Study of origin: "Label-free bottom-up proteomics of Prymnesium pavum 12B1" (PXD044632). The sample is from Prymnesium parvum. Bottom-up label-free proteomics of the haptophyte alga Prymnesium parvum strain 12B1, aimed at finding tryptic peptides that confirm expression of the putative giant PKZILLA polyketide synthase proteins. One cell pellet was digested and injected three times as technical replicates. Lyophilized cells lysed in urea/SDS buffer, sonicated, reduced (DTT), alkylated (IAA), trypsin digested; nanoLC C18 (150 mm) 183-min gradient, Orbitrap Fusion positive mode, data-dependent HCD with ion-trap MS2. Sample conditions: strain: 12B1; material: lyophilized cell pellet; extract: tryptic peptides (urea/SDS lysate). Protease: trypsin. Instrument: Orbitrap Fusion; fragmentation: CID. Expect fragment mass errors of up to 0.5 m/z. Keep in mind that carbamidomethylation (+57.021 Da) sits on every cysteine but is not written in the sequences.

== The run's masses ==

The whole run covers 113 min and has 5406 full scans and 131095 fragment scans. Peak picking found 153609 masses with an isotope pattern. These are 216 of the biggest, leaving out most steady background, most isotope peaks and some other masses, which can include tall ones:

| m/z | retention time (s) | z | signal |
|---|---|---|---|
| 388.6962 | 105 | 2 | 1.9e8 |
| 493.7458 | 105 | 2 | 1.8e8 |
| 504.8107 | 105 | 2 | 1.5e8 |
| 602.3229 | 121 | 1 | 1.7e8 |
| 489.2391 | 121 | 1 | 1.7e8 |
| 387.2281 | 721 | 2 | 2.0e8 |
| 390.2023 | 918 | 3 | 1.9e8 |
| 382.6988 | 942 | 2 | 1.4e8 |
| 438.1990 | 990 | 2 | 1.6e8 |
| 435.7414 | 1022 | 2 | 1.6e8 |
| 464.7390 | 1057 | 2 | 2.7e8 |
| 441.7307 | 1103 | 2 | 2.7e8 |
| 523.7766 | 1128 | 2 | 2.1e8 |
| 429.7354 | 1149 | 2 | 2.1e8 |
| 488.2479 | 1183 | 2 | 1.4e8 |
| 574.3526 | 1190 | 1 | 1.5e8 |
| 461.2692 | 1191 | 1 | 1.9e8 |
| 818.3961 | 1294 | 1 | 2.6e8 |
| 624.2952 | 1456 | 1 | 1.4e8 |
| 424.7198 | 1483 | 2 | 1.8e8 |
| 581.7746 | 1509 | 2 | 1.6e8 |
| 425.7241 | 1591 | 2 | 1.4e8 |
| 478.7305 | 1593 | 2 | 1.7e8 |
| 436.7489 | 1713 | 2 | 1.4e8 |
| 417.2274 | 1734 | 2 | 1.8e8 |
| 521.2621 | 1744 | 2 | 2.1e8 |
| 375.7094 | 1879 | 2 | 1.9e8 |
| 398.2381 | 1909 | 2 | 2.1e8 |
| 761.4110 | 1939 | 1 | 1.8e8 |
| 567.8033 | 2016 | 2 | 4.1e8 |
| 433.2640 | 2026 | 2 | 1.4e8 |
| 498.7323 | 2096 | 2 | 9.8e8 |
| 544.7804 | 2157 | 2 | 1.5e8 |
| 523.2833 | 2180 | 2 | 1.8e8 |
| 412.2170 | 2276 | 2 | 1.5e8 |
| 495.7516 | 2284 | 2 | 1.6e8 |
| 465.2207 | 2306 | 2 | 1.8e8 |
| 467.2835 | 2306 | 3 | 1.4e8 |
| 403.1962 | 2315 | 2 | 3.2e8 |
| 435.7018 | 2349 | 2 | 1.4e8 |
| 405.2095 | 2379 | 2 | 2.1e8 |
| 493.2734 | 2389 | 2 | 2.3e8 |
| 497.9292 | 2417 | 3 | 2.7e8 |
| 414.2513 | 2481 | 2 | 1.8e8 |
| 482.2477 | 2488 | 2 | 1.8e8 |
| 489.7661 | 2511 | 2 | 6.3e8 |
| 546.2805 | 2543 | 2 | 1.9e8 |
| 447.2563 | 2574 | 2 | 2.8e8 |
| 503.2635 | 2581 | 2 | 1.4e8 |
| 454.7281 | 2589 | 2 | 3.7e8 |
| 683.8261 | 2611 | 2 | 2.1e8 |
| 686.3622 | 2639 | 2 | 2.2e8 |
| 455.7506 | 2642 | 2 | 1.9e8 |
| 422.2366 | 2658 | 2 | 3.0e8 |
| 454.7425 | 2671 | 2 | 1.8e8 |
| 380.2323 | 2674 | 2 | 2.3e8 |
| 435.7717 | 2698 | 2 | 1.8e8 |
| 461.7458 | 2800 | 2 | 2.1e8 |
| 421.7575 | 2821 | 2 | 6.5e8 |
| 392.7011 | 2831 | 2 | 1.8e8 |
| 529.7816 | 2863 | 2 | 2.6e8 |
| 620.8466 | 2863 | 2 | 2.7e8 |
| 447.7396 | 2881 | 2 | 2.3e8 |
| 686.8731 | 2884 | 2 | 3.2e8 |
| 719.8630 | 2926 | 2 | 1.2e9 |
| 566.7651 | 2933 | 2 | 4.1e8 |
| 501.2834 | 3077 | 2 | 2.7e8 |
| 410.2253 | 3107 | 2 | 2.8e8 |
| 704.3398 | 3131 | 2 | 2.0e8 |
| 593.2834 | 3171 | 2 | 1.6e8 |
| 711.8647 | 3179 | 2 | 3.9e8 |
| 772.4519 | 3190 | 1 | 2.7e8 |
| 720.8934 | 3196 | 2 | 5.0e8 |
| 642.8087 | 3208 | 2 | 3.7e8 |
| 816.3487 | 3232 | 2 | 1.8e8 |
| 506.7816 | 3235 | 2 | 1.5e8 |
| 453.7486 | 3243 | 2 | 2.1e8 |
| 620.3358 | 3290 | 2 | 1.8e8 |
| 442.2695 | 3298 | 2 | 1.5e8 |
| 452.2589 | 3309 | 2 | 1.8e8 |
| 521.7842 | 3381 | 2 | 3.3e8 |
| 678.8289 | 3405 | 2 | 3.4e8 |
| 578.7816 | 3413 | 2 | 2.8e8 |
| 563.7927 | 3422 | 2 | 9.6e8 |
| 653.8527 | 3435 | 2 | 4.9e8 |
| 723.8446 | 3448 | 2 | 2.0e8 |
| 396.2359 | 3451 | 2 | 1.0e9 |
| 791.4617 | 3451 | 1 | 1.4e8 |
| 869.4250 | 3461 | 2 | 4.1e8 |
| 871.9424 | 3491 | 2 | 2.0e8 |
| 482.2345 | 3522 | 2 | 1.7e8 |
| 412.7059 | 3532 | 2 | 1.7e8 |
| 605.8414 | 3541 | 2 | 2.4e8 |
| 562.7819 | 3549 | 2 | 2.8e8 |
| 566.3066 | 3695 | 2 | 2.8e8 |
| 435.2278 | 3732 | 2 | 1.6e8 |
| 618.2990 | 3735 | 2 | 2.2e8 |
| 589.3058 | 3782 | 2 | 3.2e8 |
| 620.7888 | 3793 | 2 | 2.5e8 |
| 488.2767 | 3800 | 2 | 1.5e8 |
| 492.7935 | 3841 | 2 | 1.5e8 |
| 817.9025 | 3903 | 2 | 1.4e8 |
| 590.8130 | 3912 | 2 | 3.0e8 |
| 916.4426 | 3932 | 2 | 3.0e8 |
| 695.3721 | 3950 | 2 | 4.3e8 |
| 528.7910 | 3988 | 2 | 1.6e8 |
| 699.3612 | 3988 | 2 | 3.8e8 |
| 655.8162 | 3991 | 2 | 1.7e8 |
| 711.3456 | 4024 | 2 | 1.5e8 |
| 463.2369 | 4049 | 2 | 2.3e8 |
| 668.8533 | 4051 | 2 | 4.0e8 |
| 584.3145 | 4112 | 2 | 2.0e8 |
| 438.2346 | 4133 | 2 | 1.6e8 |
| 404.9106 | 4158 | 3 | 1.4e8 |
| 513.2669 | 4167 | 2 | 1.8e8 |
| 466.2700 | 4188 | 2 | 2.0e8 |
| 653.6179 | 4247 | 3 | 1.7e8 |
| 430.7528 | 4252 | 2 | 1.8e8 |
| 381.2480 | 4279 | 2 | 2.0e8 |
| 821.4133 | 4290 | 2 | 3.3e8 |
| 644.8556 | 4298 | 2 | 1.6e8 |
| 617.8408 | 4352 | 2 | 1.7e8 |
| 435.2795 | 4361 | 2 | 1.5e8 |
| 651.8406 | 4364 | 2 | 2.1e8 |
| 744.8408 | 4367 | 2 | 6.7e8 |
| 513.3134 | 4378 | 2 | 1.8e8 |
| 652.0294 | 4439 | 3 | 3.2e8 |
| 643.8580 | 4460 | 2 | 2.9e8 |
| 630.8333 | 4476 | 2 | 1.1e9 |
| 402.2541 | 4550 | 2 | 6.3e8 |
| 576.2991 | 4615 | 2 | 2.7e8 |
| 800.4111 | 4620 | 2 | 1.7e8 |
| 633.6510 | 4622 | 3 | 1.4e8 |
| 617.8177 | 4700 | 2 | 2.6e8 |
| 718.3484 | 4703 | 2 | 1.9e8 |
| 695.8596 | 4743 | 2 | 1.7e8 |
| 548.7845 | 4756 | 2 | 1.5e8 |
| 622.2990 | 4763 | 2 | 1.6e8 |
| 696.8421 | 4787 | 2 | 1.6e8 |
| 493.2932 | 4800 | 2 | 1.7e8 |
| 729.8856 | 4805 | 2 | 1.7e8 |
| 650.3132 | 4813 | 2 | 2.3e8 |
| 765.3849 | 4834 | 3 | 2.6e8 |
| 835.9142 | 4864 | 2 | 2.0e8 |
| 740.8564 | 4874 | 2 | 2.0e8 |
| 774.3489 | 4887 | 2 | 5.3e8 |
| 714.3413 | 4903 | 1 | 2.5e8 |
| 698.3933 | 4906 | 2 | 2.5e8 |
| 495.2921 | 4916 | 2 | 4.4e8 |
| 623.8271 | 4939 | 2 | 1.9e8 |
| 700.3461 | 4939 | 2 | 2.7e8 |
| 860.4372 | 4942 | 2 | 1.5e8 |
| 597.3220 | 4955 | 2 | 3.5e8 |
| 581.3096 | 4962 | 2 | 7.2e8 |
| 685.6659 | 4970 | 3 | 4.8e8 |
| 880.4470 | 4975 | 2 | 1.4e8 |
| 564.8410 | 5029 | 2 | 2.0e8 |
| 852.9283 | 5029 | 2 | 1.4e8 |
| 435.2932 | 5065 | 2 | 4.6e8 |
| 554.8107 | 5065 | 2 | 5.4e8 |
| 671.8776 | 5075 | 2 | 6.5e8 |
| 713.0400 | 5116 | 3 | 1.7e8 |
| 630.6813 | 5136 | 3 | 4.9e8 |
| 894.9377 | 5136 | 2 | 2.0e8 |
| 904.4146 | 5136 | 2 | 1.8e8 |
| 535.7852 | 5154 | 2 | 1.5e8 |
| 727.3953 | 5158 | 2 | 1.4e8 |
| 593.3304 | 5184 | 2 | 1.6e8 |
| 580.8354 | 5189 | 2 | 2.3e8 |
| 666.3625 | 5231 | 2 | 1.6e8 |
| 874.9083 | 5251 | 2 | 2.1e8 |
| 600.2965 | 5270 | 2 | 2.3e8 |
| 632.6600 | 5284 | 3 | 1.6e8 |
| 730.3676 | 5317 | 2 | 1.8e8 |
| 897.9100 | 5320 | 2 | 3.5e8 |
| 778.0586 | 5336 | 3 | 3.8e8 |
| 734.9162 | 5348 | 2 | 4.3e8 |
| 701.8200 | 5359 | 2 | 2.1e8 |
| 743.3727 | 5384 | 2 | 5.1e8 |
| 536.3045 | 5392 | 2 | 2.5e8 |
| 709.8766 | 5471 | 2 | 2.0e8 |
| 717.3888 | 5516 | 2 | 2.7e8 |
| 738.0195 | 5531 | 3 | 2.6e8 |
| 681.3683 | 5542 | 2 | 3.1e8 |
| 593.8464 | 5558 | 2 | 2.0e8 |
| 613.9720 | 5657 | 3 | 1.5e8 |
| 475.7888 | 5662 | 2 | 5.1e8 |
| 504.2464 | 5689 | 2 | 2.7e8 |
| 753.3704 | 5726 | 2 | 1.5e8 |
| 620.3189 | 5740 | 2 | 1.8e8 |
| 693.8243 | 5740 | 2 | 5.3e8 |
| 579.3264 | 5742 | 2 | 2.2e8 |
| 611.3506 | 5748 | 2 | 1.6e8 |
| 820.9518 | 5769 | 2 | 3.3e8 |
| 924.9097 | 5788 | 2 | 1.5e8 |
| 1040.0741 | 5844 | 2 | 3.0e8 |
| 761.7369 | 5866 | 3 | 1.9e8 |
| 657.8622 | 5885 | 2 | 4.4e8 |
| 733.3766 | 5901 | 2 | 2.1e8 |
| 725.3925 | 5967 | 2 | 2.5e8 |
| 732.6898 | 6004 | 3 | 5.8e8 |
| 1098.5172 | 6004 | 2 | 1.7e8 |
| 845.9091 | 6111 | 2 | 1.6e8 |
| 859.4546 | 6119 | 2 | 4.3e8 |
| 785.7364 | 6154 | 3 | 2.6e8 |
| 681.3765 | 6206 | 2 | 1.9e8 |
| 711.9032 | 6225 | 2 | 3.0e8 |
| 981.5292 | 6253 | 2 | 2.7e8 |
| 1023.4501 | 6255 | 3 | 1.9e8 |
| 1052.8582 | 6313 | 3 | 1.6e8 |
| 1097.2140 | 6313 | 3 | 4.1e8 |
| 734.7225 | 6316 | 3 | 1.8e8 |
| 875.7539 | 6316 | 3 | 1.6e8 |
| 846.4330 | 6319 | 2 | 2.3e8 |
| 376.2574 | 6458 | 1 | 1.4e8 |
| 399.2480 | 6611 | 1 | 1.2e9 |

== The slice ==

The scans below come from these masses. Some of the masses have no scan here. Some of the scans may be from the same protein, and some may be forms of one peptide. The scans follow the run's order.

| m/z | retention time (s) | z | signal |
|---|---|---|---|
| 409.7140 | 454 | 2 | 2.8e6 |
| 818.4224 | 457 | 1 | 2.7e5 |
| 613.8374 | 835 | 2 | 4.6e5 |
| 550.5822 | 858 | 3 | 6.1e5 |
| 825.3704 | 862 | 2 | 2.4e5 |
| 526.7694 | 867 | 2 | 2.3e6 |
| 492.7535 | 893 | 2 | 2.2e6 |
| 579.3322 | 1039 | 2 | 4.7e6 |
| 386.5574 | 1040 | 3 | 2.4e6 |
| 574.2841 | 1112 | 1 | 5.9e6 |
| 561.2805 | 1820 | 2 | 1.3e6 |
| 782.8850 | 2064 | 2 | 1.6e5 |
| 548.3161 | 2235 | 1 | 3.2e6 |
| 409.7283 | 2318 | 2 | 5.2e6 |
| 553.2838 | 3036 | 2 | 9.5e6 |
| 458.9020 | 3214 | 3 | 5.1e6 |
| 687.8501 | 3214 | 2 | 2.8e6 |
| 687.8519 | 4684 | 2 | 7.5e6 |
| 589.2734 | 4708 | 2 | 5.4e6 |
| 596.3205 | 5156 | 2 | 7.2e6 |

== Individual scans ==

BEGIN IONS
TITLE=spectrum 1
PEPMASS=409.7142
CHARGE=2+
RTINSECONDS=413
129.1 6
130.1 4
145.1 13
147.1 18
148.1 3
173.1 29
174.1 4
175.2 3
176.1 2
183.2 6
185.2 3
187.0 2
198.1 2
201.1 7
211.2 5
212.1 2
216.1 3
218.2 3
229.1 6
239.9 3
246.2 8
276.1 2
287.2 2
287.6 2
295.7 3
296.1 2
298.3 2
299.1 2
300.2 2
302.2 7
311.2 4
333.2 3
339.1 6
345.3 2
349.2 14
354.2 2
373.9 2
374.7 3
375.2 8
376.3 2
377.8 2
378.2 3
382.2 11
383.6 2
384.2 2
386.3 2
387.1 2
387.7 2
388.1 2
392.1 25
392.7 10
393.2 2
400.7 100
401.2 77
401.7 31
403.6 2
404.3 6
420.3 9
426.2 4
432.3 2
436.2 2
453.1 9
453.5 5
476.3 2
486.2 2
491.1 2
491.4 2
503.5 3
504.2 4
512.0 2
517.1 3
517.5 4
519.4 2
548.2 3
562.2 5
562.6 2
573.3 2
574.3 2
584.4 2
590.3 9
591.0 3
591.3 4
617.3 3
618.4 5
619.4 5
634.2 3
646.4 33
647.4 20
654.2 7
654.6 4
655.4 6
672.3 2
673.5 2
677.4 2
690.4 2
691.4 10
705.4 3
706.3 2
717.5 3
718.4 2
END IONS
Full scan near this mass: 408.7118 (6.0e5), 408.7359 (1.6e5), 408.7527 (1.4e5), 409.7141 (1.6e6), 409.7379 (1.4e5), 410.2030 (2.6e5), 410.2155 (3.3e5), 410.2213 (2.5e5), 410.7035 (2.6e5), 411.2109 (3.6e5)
ID: EVSQEVK, probability 85%; or other, probability 15%
Source protein: Uncharacterized protein (AB1Y20_000018, A0AB34K4N4)
Peak assignments: 147.1 [y1], 201.1 [a2], 211.2 [b2-H2O], 246.2 [y2], 375.2 [y3], 376.3 [y3 isotope], 400.7 [p-H2O(2+)], 426.2 [b4-H2O], 590.3 [y5]

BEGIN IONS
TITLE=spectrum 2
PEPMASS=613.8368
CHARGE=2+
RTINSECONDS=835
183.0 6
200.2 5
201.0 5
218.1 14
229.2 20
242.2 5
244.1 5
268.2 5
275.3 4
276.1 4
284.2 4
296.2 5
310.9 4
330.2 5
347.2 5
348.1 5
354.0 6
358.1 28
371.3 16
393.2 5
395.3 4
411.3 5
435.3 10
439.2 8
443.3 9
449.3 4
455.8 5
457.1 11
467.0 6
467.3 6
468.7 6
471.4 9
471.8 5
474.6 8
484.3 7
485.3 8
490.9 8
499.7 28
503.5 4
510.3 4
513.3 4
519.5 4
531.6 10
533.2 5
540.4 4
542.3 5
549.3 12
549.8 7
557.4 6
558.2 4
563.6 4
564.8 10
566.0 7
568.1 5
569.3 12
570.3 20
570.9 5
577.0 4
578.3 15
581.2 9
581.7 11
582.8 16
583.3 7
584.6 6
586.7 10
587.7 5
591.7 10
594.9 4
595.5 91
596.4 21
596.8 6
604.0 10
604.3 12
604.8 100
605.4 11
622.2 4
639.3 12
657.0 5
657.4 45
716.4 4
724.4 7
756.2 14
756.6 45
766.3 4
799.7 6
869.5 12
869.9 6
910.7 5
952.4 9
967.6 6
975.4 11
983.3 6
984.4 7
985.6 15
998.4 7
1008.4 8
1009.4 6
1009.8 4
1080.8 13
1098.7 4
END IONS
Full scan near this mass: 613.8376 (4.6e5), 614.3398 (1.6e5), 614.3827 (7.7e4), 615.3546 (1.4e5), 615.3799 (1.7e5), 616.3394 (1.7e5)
ID: IDEIVSGTHKK, probability 99%
Source protein: T-complex protein 1 subunit gamma (AB1Y20_007381, A0AB34IXD6)
Peak assignments: 229.2 [b2], 275.3 [y2], 330.2 [a3], 358.1 [b3], 395.3 [y3-NH3], 435.3 [y8(2+)], 443.3 [a4], 513.3 [y4], 542.3 [a5], 570.3 [y5 or b5], 604.8 [p-H2O(2+)], 639.3 [b6-H2O or y6-H2O], 657.4 [y6], 756.6 [y7], 869.5 [y8], 952.4 [b9]

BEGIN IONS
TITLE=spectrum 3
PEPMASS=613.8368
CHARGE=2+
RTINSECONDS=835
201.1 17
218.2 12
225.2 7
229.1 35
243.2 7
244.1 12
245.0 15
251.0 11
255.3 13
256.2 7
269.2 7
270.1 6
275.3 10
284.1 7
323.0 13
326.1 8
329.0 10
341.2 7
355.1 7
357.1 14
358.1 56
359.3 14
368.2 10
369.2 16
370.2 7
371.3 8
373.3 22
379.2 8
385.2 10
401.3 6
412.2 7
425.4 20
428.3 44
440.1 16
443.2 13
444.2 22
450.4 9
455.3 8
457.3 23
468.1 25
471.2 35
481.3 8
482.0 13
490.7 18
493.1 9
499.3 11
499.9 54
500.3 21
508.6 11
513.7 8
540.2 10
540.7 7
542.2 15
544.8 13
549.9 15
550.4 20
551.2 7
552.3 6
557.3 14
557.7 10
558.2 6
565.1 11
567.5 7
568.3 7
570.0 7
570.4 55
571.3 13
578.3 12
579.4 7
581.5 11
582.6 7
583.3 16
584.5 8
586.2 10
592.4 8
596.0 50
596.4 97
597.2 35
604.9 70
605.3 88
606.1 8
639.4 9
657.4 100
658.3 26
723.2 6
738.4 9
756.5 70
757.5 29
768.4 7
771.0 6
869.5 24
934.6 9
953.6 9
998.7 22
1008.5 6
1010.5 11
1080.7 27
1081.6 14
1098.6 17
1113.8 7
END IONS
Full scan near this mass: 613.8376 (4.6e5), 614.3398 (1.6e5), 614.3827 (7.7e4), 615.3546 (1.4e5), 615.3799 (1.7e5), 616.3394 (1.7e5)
The same precursor as scan 2 and at about the same time. Shared peaks include that scan's b2, b3, y2, y6, y7 and y8.
ID: IDEIVSGTHKK, probability 99%
Source protein: T-complex protein 1 subunit gamma (AB1Y20_007381, A0AB34IXD6)
Peak assignments: 201.1 [a2], 229.1 [b2], 275.3 [y2], 358.1 [b3], 359.3 [b3 isotope], 412.2 [y3], 443.2 [a4], 471.2 [b4], 499.9 [y9(2+)], 557.3 [y10(2+)], 570.4 [y5], 571.3 [y5 isotope], 604.9 [p-H2O(2+)], 639.4 [b6-H2O or y6-H2O], 657.4 [y6], 658.3 [y6 isotope], 756.5 [y7], 757.5 [y7 isotope], 869.5 [y8], 934.6 [b9-H2O], 998.7 [y9], 1080.7 [b10], 1081.6 [b10 isotope]

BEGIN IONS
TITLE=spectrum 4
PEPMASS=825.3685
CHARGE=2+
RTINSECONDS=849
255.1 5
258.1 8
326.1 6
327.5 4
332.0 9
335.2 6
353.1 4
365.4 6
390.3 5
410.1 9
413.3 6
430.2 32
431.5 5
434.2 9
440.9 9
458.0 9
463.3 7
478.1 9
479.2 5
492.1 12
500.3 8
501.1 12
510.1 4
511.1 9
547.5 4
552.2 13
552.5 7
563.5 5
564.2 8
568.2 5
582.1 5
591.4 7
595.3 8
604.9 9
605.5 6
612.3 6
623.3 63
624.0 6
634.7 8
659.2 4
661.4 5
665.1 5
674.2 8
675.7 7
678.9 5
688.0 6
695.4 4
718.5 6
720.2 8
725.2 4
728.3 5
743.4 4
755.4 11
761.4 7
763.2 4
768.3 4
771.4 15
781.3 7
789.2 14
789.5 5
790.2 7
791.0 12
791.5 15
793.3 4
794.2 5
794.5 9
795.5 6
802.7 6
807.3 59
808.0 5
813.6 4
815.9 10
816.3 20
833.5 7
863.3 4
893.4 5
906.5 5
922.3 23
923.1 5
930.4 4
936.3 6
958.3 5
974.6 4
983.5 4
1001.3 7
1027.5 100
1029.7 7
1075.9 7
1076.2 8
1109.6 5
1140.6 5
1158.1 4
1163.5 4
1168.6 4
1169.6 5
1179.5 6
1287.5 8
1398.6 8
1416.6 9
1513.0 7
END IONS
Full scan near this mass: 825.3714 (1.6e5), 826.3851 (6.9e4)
ID: HGSQAAAPPPEDEEKS, probability 99%
Source protein: T-complex protein 1 subunit gamma (AB1Y20_007381, A0AB34IXD6)
Peak assignments: 410.1 [b4], 458.0 [b10(2+)], 492.1 [y4], 552.2 [b6], 595.3 [a7], 623.3 [b7], 720.2 [b8], 728.3 [y14(2+)], 930.4 [y8], 1027.5 [y9], 1169.6 [y11], 1287.5 [b13], 1398.6 [b14-H2O], 1416.6 [b14]

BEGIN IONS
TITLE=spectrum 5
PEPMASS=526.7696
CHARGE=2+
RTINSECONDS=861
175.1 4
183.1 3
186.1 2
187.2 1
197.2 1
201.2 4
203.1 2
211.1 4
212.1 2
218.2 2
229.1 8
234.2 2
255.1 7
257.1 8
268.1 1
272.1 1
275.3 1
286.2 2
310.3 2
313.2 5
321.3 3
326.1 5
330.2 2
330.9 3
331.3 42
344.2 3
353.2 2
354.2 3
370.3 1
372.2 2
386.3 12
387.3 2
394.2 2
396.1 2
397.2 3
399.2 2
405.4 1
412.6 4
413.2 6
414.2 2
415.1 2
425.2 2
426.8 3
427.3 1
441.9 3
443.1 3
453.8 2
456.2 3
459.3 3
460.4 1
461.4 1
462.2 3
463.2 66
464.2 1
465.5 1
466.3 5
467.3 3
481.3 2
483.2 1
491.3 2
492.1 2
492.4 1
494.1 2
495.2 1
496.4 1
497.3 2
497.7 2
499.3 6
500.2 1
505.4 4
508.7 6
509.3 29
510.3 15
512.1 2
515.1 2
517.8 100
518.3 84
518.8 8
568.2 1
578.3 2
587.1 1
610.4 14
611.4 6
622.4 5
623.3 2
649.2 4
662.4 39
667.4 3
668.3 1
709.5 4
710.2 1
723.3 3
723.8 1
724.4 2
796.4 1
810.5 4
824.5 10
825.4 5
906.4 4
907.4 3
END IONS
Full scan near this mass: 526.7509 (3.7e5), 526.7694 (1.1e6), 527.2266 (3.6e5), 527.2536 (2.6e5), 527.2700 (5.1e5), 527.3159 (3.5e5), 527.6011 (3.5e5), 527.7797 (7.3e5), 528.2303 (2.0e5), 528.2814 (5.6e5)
ID: EVDVSHPAAK, probability 99%
Source protein: T-complex protein 1 subunit gamma (AB1Y20_007381, A0AB34IXD6)
Peak assignments: 211.1 [b2-H2O], 229.1 [b2], 326.1 [b3-H2O], 344.2 [b3], 386.3 [y4], 387.3 [y4 isotope], 425.2 [b4-H2O], 517.8 [p-H2O(2+)], 610.4 [y6], 611.4 [y6 isotope], 649.2 [b6-H2O], 667.4 [b6], 668.3 [b6 isotope], 709.5 [y7], 824.5 [y8], 825.4 [y8 isotope]

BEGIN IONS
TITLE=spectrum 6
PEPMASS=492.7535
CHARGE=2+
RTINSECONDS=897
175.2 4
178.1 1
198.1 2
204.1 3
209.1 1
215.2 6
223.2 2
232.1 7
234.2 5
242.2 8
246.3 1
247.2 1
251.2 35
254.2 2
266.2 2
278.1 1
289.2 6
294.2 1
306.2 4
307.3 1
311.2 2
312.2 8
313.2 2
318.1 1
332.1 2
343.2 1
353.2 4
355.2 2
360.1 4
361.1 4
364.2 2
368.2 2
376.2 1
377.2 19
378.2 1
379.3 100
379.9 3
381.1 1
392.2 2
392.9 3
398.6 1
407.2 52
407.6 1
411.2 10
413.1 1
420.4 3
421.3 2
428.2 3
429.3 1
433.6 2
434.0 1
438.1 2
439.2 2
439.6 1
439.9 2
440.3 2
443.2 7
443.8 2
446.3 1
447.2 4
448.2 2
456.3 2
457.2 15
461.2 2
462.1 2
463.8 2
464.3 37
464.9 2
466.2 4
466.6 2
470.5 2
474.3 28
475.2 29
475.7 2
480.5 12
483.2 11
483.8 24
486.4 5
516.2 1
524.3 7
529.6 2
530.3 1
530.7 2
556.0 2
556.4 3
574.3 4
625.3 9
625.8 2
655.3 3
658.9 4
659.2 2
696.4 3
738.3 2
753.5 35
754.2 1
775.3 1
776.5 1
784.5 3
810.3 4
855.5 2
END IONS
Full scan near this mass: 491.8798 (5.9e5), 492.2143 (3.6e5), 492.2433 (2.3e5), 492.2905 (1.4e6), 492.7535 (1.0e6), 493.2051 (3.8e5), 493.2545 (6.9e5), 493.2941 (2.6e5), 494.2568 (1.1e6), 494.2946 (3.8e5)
ID: ACGATIVHR, probability 99%
Source protein: T-complex protein 1 subunit gamma (AB1Y20_007381, A0AB34IXD6)
Peak assignments: 175.2 [y1], 204.1 [a2], 232.1 [b2], 289.2 [b3], 312.2 [y2], 332.1 [a4], 360.1 [b4], 377.2 [y7(2+)], 411.2 [y3], 443.2 [b5-H2O], 457.2 [y8(2+)], 483.8 [p-H2O(2+)], 524.3 [y4], 574.3 [b6], 625.3 [y5], 655.3 [b7-H2O], 696.4 [y6], 753.5 [y7], 810.3 [b8]

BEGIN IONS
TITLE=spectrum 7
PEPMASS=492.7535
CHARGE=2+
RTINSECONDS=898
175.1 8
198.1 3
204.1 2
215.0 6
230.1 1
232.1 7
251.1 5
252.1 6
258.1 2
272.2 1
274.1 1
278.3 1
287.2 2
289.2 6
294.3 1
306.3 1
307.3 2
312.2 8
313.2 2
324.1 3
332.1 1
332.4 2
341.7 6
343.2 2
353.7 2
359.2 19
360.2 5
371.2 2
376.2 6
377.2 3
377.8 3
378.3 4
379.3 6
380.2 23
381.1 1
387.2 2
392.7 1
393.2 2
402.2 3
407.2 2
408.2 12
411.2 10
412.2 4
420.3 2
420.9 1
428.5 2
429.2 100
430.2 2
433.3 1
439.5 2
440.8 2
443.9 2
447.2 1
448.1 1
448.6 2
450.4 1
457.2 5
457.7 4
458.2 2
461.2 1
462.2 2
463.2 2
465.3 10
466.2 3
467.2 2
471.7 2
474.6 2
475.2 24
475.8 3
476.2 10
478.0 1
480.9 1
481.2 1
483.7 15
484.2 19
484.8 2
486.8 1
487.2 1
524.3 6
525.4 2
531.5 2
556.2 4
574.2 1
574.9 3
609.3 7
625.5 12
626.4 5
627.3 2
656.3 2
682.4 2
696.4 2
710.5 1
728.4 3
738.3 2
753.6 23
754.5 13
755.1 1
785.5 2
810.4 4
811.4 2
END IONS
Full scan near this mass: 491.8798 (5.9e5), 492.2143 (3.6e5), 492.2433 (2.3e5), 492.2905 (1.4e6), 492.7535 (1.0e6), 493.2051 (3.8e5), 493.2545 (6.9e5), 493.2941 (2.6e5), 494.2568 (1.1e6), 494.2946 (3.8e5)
The same precursor as scan 6 and at about the same time. The peaks in common include scan 6's y1, y2, y3, y4, y5, y6, y7 and y8(2+).
ID: ACGATIVHR, probability 99%
Source protein: T-complex protein 1 subunit gamma (AB1Y20_007381, A0AB34IXD6)
Peak assignments: 175.1 [y1], 204.1 [a2], 232.1 [b2], 289.2 [b3], 312.2 [y2], 411.2 [y3], 412.2 [y3 isotope], 457.2 [y8(2+)], 483.7 [p-H2O(2+)], 524.3 [y4], 525.4 [y4 isotope], 556.2 [b6-H2O], 625.5 [y5], 626.4 [y5 isotope], 696.4 [y6], 753.6 [y7], 754.5 [y7 isotope], 810.4 [b8], 811.4 [b8 isotope]

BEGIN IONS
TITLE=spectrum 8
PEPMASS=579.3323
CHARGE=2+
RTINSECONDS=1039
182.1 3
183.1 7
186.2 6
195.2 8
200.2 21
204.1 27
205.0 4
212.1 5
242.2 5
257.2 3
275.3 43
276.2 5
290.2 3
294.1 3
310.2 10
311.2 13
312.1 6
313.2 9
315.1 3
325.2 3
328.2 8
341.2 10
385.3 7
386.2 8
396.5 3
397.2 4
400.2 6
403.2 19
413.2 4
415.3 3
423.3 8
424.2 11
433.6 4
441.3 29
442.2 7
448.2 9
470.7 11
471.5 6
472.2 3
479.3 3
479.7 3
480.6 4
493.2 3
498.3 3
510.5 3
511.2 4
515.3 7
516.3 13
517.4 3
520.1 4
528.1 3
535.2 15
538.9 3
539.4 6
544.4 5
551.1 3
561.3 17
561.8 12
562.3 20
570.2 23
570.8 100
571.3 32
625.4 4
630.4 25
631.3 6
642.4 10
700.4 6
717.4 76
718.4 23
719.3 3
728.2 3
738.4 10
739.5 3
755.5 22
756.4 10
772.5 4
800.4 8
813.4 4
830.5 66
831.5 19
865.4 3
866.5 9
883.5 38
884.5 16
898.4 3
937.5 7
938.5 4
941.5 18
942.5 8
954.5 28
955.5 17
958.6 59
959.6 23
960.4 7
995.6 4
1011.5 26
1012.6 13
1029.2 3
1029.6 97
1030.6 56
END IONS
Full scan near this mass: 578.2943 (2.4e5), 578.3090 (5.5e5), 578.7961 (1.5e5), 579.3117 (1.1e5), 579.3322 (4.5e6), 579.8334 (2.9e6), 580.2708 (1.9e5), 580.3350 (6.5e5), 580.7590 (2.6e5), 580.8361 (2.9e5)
ID: KAQLSNIQAGK, probability 99%
Source protein: T-complex protein 1 subunit gamma (AB1Y20_007381, A0AB34IXD6)
Peak assignments: 182.1 [b2-H2O], 183.1 [b2-NH3], 186.2 [y2-H2O], 200.2 [b2], 204.1 [y2], 257.2 [y3-H2O], 275.3 [y3], 310.2 [b3-H2O], 311.2 [b3-NH3], 328.2 [b3], 385.3 [y4-H2O], 386.2 [y4-NH3], 403.2 [y4], 413.2 [a4], 423.3 [b4-H2O], 424.2 [b4-NH3], 441.3 [b4], 442.2 [b4 isotope], 516.3 [y5], 517.4 [y5 isotope], 570.8 [p-H2O(2+)], 625.4 [b6-NH3], 630.4 [y6], 631.3 [y6 isotope], 642.4 [b6], 700.4 [y7-NH3], 717.4 [y7], 718.4 [y7 isotope], 738.4 [b7-NH3], 739.5 [b7-NH3 isotope], 755.5 [b7], 756.4 [b7 isotope], 830.5 [y8], 831.5 [y8 isotope], 866.5 [b8-NH3], 883.5 [b8], 884.5 [b8 isotope], 937.5 [b9-NH3], 938.5 [b9-NH3 isotope], 954.5 [b9], 955.5 [b9 isotope], 958.6 [y9], 959.6 [y9 isotope], 1011.5 [b10], 1012.6 [b10 isotope], 1029.6 [y10], 1030.6 [y10 isotope]

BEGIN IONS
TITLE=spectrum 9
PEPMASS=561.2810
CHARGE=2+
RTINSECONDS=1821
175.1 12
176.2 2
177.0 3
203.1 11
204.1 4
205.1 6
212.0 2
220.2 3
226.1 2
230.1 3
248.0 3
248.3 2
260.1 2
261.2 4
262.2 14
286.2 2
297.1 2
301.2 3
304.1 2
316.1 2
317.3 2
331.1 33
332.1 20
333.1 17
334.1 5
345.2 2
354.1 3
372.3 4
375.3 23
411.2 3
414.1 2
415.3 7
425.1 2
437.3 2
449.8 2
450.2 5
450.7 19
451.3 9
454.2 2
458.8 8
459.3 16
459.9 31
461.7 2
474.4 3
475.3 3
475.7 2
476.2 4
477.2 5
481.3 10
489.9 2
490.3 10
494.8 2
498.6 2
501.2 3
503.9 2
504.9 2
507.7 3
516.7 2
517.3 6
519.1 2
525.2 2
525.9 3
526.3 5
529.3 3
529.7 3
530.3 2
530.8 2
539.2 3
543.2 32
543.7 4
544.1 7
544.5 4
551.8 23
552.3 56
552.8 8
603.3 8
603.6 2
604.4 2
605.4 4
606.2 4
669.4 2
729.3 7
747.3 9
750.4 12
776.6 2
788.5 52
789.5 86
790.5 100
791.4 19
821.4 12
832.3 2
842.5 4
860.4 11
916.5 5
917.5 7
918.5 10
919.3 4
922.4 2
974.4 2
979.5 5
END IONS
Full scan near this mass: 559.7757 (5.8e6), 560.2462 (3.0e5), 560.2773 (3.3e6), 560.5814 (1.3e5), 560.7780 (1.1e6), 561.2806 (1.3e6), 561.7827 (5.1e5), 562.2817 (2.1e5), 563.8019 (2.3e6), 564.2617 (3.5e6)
ID: AAGTAM[Oxidation]EVISR, probability 99%
Source protein: T-complex protein 1 subunit gamma (AB1Y20_007381, A0AB34IXD6)
Peak assignments: 175.1 [y1], 262.2 [y2], 301.2 [b4], 354.1 [b5-H2O], 372.3 [b5], 375.3 [y3], 474.4 [y4], 481.3 [y9-H2O(2+)], 490.3 [y9(2+)], 501.2 [b6-H2O], 552.3 [p-H2O(2+)], 729.3 [b8-H2O], 747.3 [b8], 750.4 [y6], 821.4 [y7], 842.5 [b9-H2O], 860.4 [b9], 922.4 [y8], 979.5 [y9]

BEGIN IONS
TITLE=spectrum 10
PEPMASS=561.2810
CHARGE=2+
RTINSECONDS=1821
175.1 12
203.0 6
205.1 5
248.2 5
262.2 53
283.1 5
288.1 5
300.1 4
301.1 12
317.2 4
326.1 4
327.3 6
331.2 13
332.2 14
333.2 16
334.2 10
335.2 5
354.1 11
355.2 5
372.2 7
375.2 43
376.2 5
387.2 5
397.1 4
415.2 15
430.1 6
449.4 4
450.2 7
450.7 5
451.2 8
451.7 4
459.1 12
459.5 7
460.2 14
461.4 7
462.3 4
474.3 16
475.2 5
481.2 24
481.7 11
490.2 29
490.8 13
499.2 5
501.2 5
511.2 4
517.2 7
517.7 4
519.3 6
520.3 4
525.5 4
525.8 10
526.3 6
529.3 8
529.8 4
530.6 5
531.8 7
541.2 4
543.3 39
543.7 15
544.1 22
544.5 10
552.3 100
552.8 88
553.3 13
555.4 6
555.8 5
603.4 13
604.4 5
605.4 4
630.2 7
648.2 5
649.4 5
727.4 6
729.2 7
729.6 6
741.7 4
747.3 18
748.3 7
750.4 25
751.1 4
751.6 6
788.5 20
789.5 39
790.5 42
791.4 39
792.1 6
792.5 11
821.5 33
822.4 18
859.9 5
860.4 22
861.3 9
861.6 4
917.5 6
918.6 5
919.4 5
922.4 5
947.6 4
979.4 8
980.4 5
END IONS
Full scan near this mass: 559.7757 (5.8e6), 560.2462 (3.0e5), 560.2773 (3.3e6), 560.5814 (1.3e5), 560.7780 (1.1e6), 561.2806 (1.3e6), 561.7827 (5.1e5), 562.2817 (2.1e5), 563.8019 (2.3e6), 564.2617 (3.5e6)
The same precursor as scan 9 and at about the same time. Shared peaks include scan 9's y2, y3, y4, y6, y7, y8, y9 and y9(2+).
ID: AAGTAM[Oxidation]EVISR, probability 99%
Source protein: T-complex protein 1 subunit gamma (AB1Y20_007381, A0AB34IXD6)
Peak assignments: 175.1 [y1], 262.2 [y2], 283.1 [b4-H2O], 301.1 [b4], 354.1 [b5-H2O], 372.2 [b5], 375.2 [y3], 376.2 [y3 isotope], 474.3 [y4], 475.2 [y4 isotope], 490.2 [y9(2+)], 501.2 [b6-H2O], 519.3 [b6], 525.8 [y10(2+)], 552.3 [p-H2O(2+)], 603.4 [y5], 604.4 [y5 isotope], 630.2 [b7-H2O], 648.2 [b7], 747.3 [b8], 748.3 [b8 isotope], 750.4 [y6], 821.5 [y7], 822.4 [y7 isotope], 860.4 [b9], 861.3 [b9 isotope], 922.4 [y8], 947.6 [b10], 979.4 [y9], 980.4 [y9 isotope]

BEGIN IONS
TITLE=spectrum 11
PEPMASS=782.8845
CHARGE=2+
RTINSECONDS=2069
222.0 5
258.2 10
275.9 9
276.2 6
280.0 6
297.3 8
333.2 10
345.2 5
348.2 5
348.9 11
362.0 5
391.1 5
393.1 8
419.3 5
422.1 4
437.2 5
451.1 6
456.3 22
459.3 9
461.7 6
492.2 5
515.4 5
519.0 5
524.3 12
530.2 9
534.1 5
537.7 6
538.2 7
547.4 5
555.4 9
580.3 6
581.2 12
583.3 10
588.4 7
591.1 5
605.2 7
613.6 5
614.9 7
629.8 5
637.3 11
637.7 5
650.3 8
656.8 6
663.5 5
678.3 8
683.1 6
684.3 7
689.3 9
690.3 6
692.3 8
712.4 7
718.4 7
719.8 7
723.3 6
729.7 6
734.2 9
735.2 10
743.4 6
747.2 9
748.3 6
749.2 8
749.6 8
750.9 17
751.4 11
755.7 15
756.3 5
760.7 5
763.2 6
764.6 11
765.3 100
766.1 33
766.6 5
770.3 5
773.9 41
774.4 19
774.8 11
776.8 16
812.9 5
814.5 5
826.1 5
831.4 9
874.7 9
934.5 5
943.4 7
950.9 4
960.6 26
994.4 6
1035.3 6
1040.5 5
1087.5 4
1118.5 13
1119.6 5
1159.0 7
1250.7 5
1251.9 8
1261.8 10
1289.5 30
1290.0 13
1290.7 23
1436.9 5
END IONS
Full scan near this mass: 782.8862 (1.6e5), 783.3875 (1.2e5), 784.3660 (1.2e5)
ID: KGESQTSIELTDEK, probability 99%
Source protein: T-complex protein 1 subunit gamma (AB1Y20_007381, A0AB34IXD6)
Peak assignments: 258.2 [y2-H2O], 276.2 [y2], 297.3 [b3-H2O], 391.1 [y3], 492.2 [y4], 530.2 [b5], 605.2 [y5], 718.4 [b7], 734.2 [y6], 773.9 [p-H2O(2+)], 814.5 [b8-NH3], 831.4 [b8], 934.5 [y8], 943.4 [b9-NH3], 960.6 [b9], 1250.7 [y11], 1289.5 [b12]

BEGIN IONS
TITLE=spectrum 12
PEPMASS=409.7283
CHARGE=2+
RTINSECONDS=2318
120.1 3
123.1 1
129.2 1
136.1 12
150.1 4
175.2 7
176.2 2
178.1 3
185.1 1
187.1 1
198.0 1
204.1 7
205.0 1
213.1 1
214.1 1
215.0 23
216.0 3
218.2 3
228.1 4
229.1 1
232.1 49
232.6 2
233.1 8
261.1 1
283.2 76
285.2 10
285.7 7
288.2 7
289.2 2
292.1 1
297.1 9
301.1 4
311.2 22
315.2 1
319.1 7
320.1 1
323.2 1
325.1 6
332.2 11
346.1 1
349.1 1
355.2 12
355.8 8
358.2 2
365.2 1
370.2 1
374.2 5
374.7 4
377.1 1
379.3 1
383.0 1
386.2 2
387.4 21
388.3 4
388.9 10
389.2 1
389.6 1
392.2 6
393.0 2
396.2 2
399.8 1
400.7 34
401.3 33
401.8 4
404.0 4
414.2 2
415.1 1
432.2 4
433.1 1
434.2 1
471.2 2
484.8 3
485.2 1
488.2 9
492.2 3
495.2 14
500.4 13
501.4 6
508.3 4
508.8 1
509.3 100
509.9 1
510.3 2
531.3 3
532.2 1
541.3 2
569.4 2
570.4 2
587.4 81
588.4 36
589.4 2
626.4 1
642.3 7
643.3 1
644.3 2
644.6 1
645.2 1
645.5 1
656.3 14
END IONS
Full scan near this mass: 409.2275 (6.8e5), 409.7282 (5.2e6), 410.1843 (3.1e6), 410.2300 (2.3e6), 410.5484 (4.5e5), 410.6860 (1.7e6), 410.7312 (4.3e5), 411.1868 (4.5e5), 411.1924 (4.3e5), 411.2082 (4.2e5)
ID: ACSIVLR, probability 95%
Source protein: T-complex protein 1 subunit gamma (AB1Y20_007381, A0AB34IXD6)
Peak assignments: 175.2 [y1], 204.1 [a2], 232.1 [b2], 285.2 [y5-H2O(2+)], 288.2 [y2], 301.1 [b3-H2O], 319.1 [b3], 387.4 [y3], 388.3 [y3 isotope], 400.7 [p-H2O(2+)], 414.2 [b4-H2O], 432.2 [b4], 433.1 [b4 isotope], 500.4 [y4], 531.3 [b5], 570.4 [y5-NH3], 587.4 [y5], 588.4 [y5 isotope], 644.3 [b6]

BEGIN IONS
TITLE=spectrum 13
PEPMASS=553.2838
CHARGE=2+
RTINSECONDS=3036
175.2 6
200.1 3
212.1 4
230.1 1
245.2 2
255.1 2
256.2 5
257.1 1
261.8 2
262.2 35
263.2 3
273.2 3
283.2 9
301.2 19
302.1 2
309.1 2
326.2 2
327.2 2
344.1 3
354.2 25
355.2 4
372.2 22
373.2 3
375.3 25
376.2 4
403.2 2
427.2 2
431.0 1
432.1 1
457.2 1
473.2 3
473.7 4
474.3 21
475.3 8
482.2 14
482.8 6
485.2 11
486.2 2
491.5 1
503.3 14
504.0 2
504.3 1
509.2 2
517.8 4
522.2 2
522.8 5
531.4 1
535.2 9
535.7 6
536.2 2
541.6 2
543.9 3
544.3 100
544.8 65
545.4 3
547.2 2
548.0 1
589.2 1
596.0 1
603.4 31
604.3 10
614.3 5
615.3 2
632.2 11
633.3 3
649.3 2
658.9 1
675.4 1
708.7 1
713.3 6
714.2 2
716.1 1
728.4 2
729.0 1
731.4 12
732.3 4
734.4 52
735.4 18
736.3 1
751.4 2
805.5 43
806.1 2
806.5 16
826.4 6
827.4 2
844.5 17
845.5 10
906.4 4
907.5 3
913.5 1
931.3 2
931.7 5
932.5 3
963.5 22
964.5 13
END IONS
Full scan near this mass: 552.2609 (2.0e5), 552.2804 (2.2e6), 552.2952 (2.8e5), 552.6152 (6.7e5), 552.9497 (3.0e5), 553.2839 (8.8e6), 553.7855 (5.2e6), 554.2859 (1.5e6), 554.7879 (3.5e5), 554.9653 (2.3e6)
Relative to scan 9, this peptide measures about 15.99 Da lighter. Recurring here: that scan's b4, b5, y1, y2, y3 and y4. Shifted by that mass: scan 9's b8 to 731.4, b9 to 844.5, y6 to 734.4, y7 to 805.5, y8 to 906.4.
ID: AAGTAMEVISR, probability 99%
Source protein: T-complex protein 1 subunit gamma (AB1Y20_007381, A0AB34IXD6)
Peak assignments: 175.2 [y1], 200.1 [b3], 245.2 [y2-NH3], 262.2 [y2], 273.2 [a4], 283.2 [b4-H2O], 301.2 [b4], 354.2 [b5-H2O], 355.2 [b5-H2O isotope], 372.2 [b5], 373.2 [b5 isotope], 375.3 [y3], 376.2 [y3 isotope], 474.3 [y4], 482.2 [y9(2+)], 485.2 [b6-H2O], 486.2 [b6-H2O isotope], 503.3 [b6], 517.8 [y10(2+)], 544.3 [p-H2O(2+)], 603.4 [y5], 604.3 [y5 isotope], 614.3 [b7-H2O], 615.3 [b7-H2O isotope], 632.2 [b7], 633.3 [b7 isotope], 713.3 [b8-H2O], 714.2 [b8-H2O isotope], 731.4 [b8], 732.3 [b8 isotope], 734.4 [y6], 735.4 [y6 isotope], 805.5 [y7], 826.4 [b9-H2O], 827.4 [b9-H2O isotope], 844.5 [b9], 845.5 [b9 isotope], 906.4 [y8], 963.5 [y9], 964.5 [y9 isotope]

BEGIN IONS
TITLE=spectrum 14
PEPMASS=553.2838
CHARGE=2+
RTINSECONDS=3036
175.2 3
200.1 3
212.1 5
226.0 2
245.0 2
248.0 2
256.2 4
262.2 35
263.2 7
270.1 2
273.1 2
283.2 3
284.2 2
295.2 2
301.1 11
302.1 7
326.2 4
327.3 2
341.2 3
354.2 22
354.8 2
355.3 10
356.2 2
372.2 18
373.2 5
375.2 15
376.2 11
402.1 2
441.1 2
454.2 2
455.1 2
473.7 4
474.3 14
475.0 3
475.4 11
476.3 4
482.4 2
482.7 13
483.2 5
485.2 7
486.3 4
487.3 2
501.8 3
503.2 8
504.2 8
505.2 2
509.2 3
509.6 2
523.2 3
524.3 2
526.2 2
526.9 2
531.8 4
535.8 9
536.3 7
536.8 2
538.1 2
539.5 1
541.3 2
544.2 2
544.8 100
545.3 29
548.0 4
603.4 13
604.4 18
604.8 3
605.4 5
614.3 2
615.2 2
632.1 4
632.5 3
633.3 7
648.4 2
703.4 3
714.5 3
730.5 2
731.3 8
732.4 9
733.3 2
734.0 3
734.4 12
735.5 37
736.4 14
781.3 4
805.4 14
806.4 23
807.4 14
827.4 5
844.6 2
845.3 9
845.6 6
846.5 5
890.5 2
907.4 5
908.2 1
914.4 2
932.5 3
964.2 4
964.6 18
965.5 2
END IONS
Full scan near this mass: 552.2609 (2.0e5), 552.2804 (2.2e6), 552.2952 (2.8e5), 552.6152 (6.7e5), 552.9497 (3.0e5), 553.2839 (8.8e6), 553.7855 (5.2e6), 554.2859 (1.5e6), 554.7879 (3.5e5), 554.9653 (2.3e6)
Same precursor as scan 13 and at about the same time. Recurring here: scan 13's y1, y2, y3, y4, y5, y6, y7 and y9(2+).
ID: AAGTAMEVISR, probability 99%
Source protein: T-complex protein 1 subunit gamma (AB1Y20_007381, A0AB34IXD6)
Peak assignments: 175.2 [y1], 200.1 [b3], 262.2 [y2], 273.1 [a4], 283.2 [b4-H2O], 301.1 [b4], 354.2 [b5-H2O], 372.2 [b5], 373.2 [b5 isotope], 375.2 [y3], 474.3 [y4], 482.7 [y9(2+)], 485.2 [b6-H2O], 503.2 [b6], 603.4 [y5], 614.3 [b7-H2O], 731.3 [b8], 734.4 [y6], 805.4 [y7]

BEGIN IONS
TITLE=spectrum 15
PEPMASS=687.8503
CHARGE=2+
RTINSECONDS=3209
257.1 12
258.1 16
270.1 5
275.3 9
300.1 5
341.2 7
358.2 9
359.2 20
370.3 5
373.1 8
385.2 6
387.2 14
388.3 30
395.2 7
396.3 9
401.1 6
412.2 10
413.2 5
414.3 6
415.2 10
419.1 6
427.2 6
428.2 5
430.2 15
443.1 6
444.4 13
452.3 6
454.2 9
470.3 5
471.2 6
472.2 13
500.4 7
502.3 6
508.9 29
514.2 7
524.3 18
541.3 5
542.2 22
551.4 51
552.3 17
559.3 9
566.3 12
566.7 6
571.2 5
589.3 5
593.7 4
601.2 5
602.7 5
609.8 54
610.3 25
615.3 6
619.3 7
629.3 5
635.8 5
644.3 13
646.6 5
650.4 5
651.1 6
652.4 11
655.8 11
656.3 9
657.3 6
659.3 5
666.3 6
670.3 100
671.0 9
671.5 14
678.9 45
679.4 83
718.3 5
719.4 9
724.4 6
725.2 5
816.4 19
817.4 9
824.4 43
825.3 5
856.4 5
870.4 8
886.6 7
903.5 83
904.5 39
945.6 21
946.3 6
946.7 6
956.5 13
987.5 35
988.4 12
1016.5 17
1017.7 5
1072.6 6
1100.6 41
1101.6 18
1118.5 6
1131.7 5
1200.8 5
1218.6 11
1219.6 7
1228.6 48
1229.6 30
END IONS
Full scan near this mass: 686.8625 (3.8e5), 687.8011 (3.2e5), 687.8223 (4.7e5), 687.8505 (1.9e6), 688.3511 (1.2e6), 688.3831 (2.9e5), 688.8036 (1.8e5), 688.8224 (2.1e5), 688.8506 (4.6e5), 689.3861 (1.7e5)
ID: GVSDLSQHYLQK, probability 99%
Source protein: T-complex protein 1 subunit gamma (AB1Y20_007381, A0AB34IXD6)
Peak assignments: 257.1 [y2-H2O], 258.1 [y2-NH3], 275.3 [y2], 341.2 [b4-H2O], 359.2 [b4], 370.3 [y3-H2O], 388.3 [y3], 452.3 [y7(2+)], 454.2 [b5-H2O], 472.2 [b5], 508.9 [y8(2+)], 541.3 [b6-H2O], 551.4 [y4], 552.3 [y4 isotope], 559.3 [b6], 566.3 [y9(2+)], 609.8 [y10(2+)], 670.3 [y5-H2O or b7-NH3], 678.9 [p-H2O(2+)], 816.4 [y6], 817.4 [y6 isotope], 824.4 [b8], 825.3 [b8 isotope], 903.5 [y7], 904.5 [y7 isotope], 987.5 [b9], 988.4 [b9 isotope], 1016.5 [y8], 1017.7 [y8 isotope], 1100.6 [b10], 1101.6 [b10 isotope], 1131.7 [y9], 1218.6 [y10], 1219.6 [y10 isotope], 1228.6 [b11], 1229.6 [b11 isotope]

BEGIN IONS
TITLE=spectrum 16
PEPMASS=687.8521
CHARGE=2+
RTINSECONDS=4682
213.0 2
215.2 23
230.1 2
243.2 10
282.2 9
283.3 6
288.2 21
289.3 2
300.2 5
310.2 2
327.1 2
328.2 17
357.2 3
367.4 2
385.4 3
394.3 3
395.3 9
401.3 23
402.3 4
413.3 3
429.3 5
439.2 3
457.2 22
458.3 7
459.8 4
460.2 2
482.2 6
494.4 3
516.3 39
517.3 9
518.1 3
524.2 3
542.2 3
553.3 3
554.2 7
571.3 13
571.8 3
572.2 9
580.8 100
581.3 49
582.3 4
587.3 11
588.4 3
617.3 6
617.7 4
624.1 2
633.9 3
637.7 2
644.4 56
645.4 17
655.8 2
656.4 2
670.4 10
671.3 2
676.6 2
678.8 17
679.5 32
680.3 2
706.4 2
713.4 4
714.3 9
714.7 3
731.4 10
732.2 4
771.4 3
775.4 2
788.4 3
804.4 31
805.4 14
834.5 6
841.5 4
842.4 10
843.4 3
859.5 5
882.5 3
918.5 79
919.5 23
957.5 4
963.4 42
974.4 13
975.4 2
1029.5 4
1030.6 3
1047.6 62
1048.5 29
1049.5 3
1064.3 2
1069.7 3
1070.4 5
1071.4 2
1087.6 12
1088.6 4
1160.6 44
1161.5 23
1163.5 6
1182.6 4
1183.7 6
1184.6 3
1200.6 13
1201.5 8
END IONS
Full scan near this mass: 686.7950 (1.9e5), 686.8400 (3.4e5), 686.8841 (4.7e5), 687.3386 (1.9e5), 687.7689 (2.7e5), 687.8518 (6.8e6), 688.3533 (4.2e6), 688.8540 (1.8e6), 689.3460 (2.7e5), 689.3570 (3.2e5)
ID: TLLENCGADIIR, probability 99%
Source protein: T-complex protein 1 subunit gamma (AB1Y20_007381, A0AB34IXD6)
Peak assignments: 215.2 [b2], 288.2 [y2], 300.2 [a3], 310.2 [b3-H2O], 328.2 [b3], 401.3 [y3], 402.3 [y3 isotope], 429.3 [a4], 439.2 [b4-H2O], 457.2 [b4], 458.3 [b4 isotope], 516.3 [y4], 517.3 [y4 isotope], 553.3 [b5-H2O], 554.2 [b5-NH3], 571.3 [b5], 580.8 [y10(2+)], 587.3 [y5], 588.4 [y5 isotope], 644.4 [y6], 645.4 [y6 isotope], 678.8 [p-H2O(2+)], 713.4 [b6-H2O], 714.3 [b6-NH3], 731.4 [b6], 732.2 [b6 isotope], 771.4 [b7-NH3], 788.4 [b7], 804.4 [y7], 805.4 [y7 isotope], 841.5 [b8-H2O], 842.4 [b8-NH3], 843.4 [b8-NH3 isotope], 859.5 [b8], 918.5 [y8], 919.5 [y8 isotope], 957.5 [b9-NH3], 974.4 [b9], 975.4 [b9 isotope], 1029.5 [y9-H2O], 1030.6 [y9-H2O isotope], 1047.6 [y9], 1048.5 [y9 isotope], 1070.4 [b10-NH3], 1071.4 [b10-NH3 isotope], 1087.6 [b10], 1088.6 [b10 isotope], 1160.6 [y10], 1161.5 [y10 isotope], 1182.6 [b11-H2O], 1200.6 [b11], 1201.5 [b11 isotope]

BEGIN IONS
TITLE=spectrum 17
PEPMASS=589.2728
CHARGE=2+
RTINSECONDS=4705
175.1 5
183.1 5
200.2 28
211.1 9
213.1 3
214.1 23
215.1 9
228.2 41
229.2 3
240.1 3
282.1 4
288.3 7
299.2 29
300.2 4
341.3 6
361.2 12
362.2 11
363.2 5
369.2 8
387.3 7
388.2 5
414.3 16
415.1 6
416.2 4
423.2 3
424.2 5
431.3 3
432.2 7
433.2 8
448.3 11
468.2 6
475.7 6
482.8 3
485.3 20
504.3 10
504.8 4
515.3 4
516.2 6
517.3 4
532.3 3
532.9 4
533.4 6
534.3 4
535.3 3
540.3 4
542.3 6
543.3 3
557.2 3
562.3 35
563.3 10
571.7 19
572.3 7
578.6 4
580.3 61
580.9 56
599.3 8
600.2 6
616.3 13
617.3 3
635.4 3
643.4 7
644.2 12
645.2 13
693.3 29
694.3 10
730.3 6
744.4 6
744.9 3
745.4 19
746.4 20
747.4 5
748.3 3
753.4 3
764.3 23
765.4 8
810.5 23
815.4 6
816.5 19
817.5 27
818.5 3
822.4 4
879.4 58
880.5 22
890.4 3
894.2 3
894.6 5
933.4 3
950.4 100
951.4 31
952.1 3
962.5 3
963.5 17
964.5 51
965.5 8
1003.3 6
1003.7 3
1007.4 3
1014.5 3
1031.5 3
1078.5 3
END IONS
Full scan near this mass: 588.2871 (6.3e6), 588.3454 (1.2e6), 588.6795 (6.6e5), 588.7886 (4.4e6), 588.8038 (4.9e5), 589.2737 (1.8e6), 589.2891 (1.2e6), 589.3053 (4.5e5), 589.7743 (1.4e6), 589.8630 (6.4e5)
ID: NLADAMNCLR, probability 99%
Source protein: T-complex protein 1 subunit gamma (AB1Y20_007381, A0AB34IXD6)
Peak assignments: 175.1 [y1], 200.2 [a2], 211.1 [b2-NH3], 228.2 [b2], 282.1 [b3-NH3], 288.3 [y2], 299.2 [b3], 414.3 [b4], 415.1 [b4 isotope], 448.3 [y3], 468.2 [b5-NH3], 485.3 [b5], 562.3 [y4], 563.3 [y4 isotope], 580.3 [p-H2O(2+)], 599.3 [b6-NH3], 616.3 [b6], 617.3 [b6 isotope], 693.3 [y5], 694.3 [y5 isotope], 730.3 [b7], 746.4 [y6-H2O], 764.3 [y6], 765.4 [y6 isotope], 879.4 [y7], 880.5 [y7 isotope], 890.4 [b8], 933.4 [y8-NH3], 950.4 [y8], 951.4 [y8 isotope]

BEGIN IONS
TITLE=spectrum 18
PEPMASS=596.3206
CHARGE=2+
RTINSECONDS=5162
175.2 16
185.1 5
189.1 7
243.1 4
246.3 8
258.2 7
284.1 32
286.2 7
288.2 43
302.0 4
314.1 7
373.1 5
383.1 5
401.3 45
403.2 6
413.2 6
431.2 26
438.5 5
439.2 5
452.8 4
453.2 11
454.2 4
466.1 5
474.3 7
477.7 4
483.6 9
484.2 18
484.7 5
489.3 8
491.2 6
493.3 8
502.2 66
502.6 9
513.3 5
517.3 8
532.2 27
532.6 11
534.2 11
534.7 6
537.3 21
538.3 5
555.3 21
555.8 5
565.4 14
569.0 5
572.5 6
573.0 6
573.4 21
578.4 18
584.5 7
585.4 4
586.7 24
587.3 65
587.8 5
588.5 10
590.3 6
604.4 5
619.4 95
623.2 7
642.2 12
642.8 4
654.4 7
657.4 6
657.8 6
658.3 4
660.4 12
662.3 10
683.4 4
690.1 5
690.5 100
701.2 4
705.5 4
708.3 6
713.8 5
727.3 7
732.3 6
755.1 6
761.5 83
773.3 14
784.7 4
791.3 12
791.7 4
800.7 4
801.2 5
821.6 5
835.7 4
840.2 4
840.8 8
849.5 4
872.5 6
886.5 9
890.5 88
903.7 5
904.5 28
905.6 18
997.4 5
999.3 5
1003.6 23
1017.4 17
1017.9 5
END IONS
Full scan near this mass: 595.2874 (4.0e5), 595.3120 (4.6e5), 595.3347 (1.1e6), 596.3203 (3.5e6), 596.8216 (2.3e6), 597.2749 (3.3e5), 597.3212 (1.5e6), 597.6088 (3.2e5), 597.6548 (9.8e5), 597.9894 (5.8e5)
ID: TSIEAASMLLR, probability 99%
Source protein: T-complex protein 1 subunit gamma (AB1Y20_007381, A0AB34IXD6)
Peak assignments: 175.2 [y1], 189.1 [b2], 284.1 [b3-H2O], 288.2 [y2], 401.3 [y3], 403.2 [a4], 413.2 [b4-H2O], 431.2 [b4], 493.3 [y9-H2O(2+)], 502.2 [b5], 502.6 [y9(2+)], 532.2 [y4], 555.3 [b6-H2O], 573.4 [b6], 587.3 [p-H2O(2+)], 619.4 [y5], 660.4 [b7], 690.5 [y6], 761.5 [y7], 773.3 [b8-H2O], 791.3 [b8], 872.5 [y8-H2O], 886.5 [b9-H2O], 890.5 [y8], 904.5 [b9], 905.6 [b9 isotope], 1003.6 [y9], 1017.4 [b10]

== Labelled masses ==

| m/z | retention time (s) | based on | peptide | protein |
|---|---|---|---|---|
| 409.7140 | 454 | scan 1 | EVSQEVK | Uncharacterized protein (A0AB34K4N4) |
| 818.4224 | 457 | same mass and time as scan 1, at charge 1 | EVSQEVK | Uncharacterized protein (A0AB34K4N4) |
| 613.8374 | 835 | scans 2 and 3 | IDEIVSGTHKK | T-complex protein 1 subunit gamma (A0AB34IXD6) |
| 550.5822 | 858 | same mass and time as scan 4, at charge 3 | HGSQAAAPPPEDEEKS | T-complex protein 1 subunit gamma (A0AB34IXD6) |
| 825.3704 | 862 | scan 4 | HGSQAAAPPPEDEEKS | T-complex protein 1 subunit gamma (A0AB34IXD6) |
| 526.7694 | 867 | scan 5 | EVDVSHPAAK | T-complex protein 1 subunit gamma (A0AB34IXD6) |
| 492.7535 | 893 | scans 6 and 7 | ACGATIVHR | T-complex protein 1 subunit gamma (A0AB34IXD6) |
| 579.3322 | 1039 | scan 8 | KAQLSNIQAGK | T-complex protein 1 subunit gamma (A0AB34IXD6) |
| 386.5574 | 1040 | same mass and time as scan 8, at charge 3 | KAQLSNIQAGK | T-complex protein 1 subunit gamma (A0AB34IXD6) |
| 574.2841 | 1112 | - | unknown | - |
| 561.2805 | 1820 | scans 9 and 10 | AAGTAM[Oxidation]EVISR | T-complex protein 1 subunit gamma (A0AB34IXD6) |
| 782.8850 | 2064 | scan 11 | KGESQTSIELTDEK | T-complex protein 1 subunit gamma (A0AB34IXD6) |
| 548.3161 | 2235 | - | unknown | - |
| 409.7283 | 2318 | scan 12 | ACSIVLR | T-complex protein 1 subunit gamma (A0AB34IXD6) |
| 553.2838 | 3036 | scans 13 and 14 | AAGTAMEVISR | T-complex protein 1 subunit gamma (A0AB34IXD6) |
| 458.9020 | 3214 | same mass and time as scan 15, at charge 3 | GVSDLSQHYLQK | T-complex protein 1 subunit gamma (A0AB34IXD6) |
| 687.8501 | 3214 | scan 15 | GVSDLSQHYLQK | T-complex protein 1 subunit gamma (A0AB34IXD6) |
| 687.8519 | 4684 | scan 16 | TLLENCGADIIR | T-complex protein 1 subunit gamma (A0AB34IXD6) |
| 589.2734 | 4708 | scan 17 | NLADAMNCLR | T-complex protein 1 subunit gamma (A0AB34IXD6) |
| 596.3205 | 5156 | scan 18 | TSIEAASMLLR | T-complex protein 1 subunit gamma (A0AB34IXD6) |

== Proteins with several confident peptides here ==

- Scans 2, 3, 4, 5, 6, 7, 8, 9, 10, 11, 12, 13, 14, 15, 16, 17 and 18: 12 peptides of T-complex protein 1 subunit gamma (AB1Y20_007381, A0AB34IXD6). These scans cover residues 23-33, 71-80, 251-264, 297-308, 328-336, 373-379, 392-401, 441-463, 510-531 and 534-549 of its 549 residues.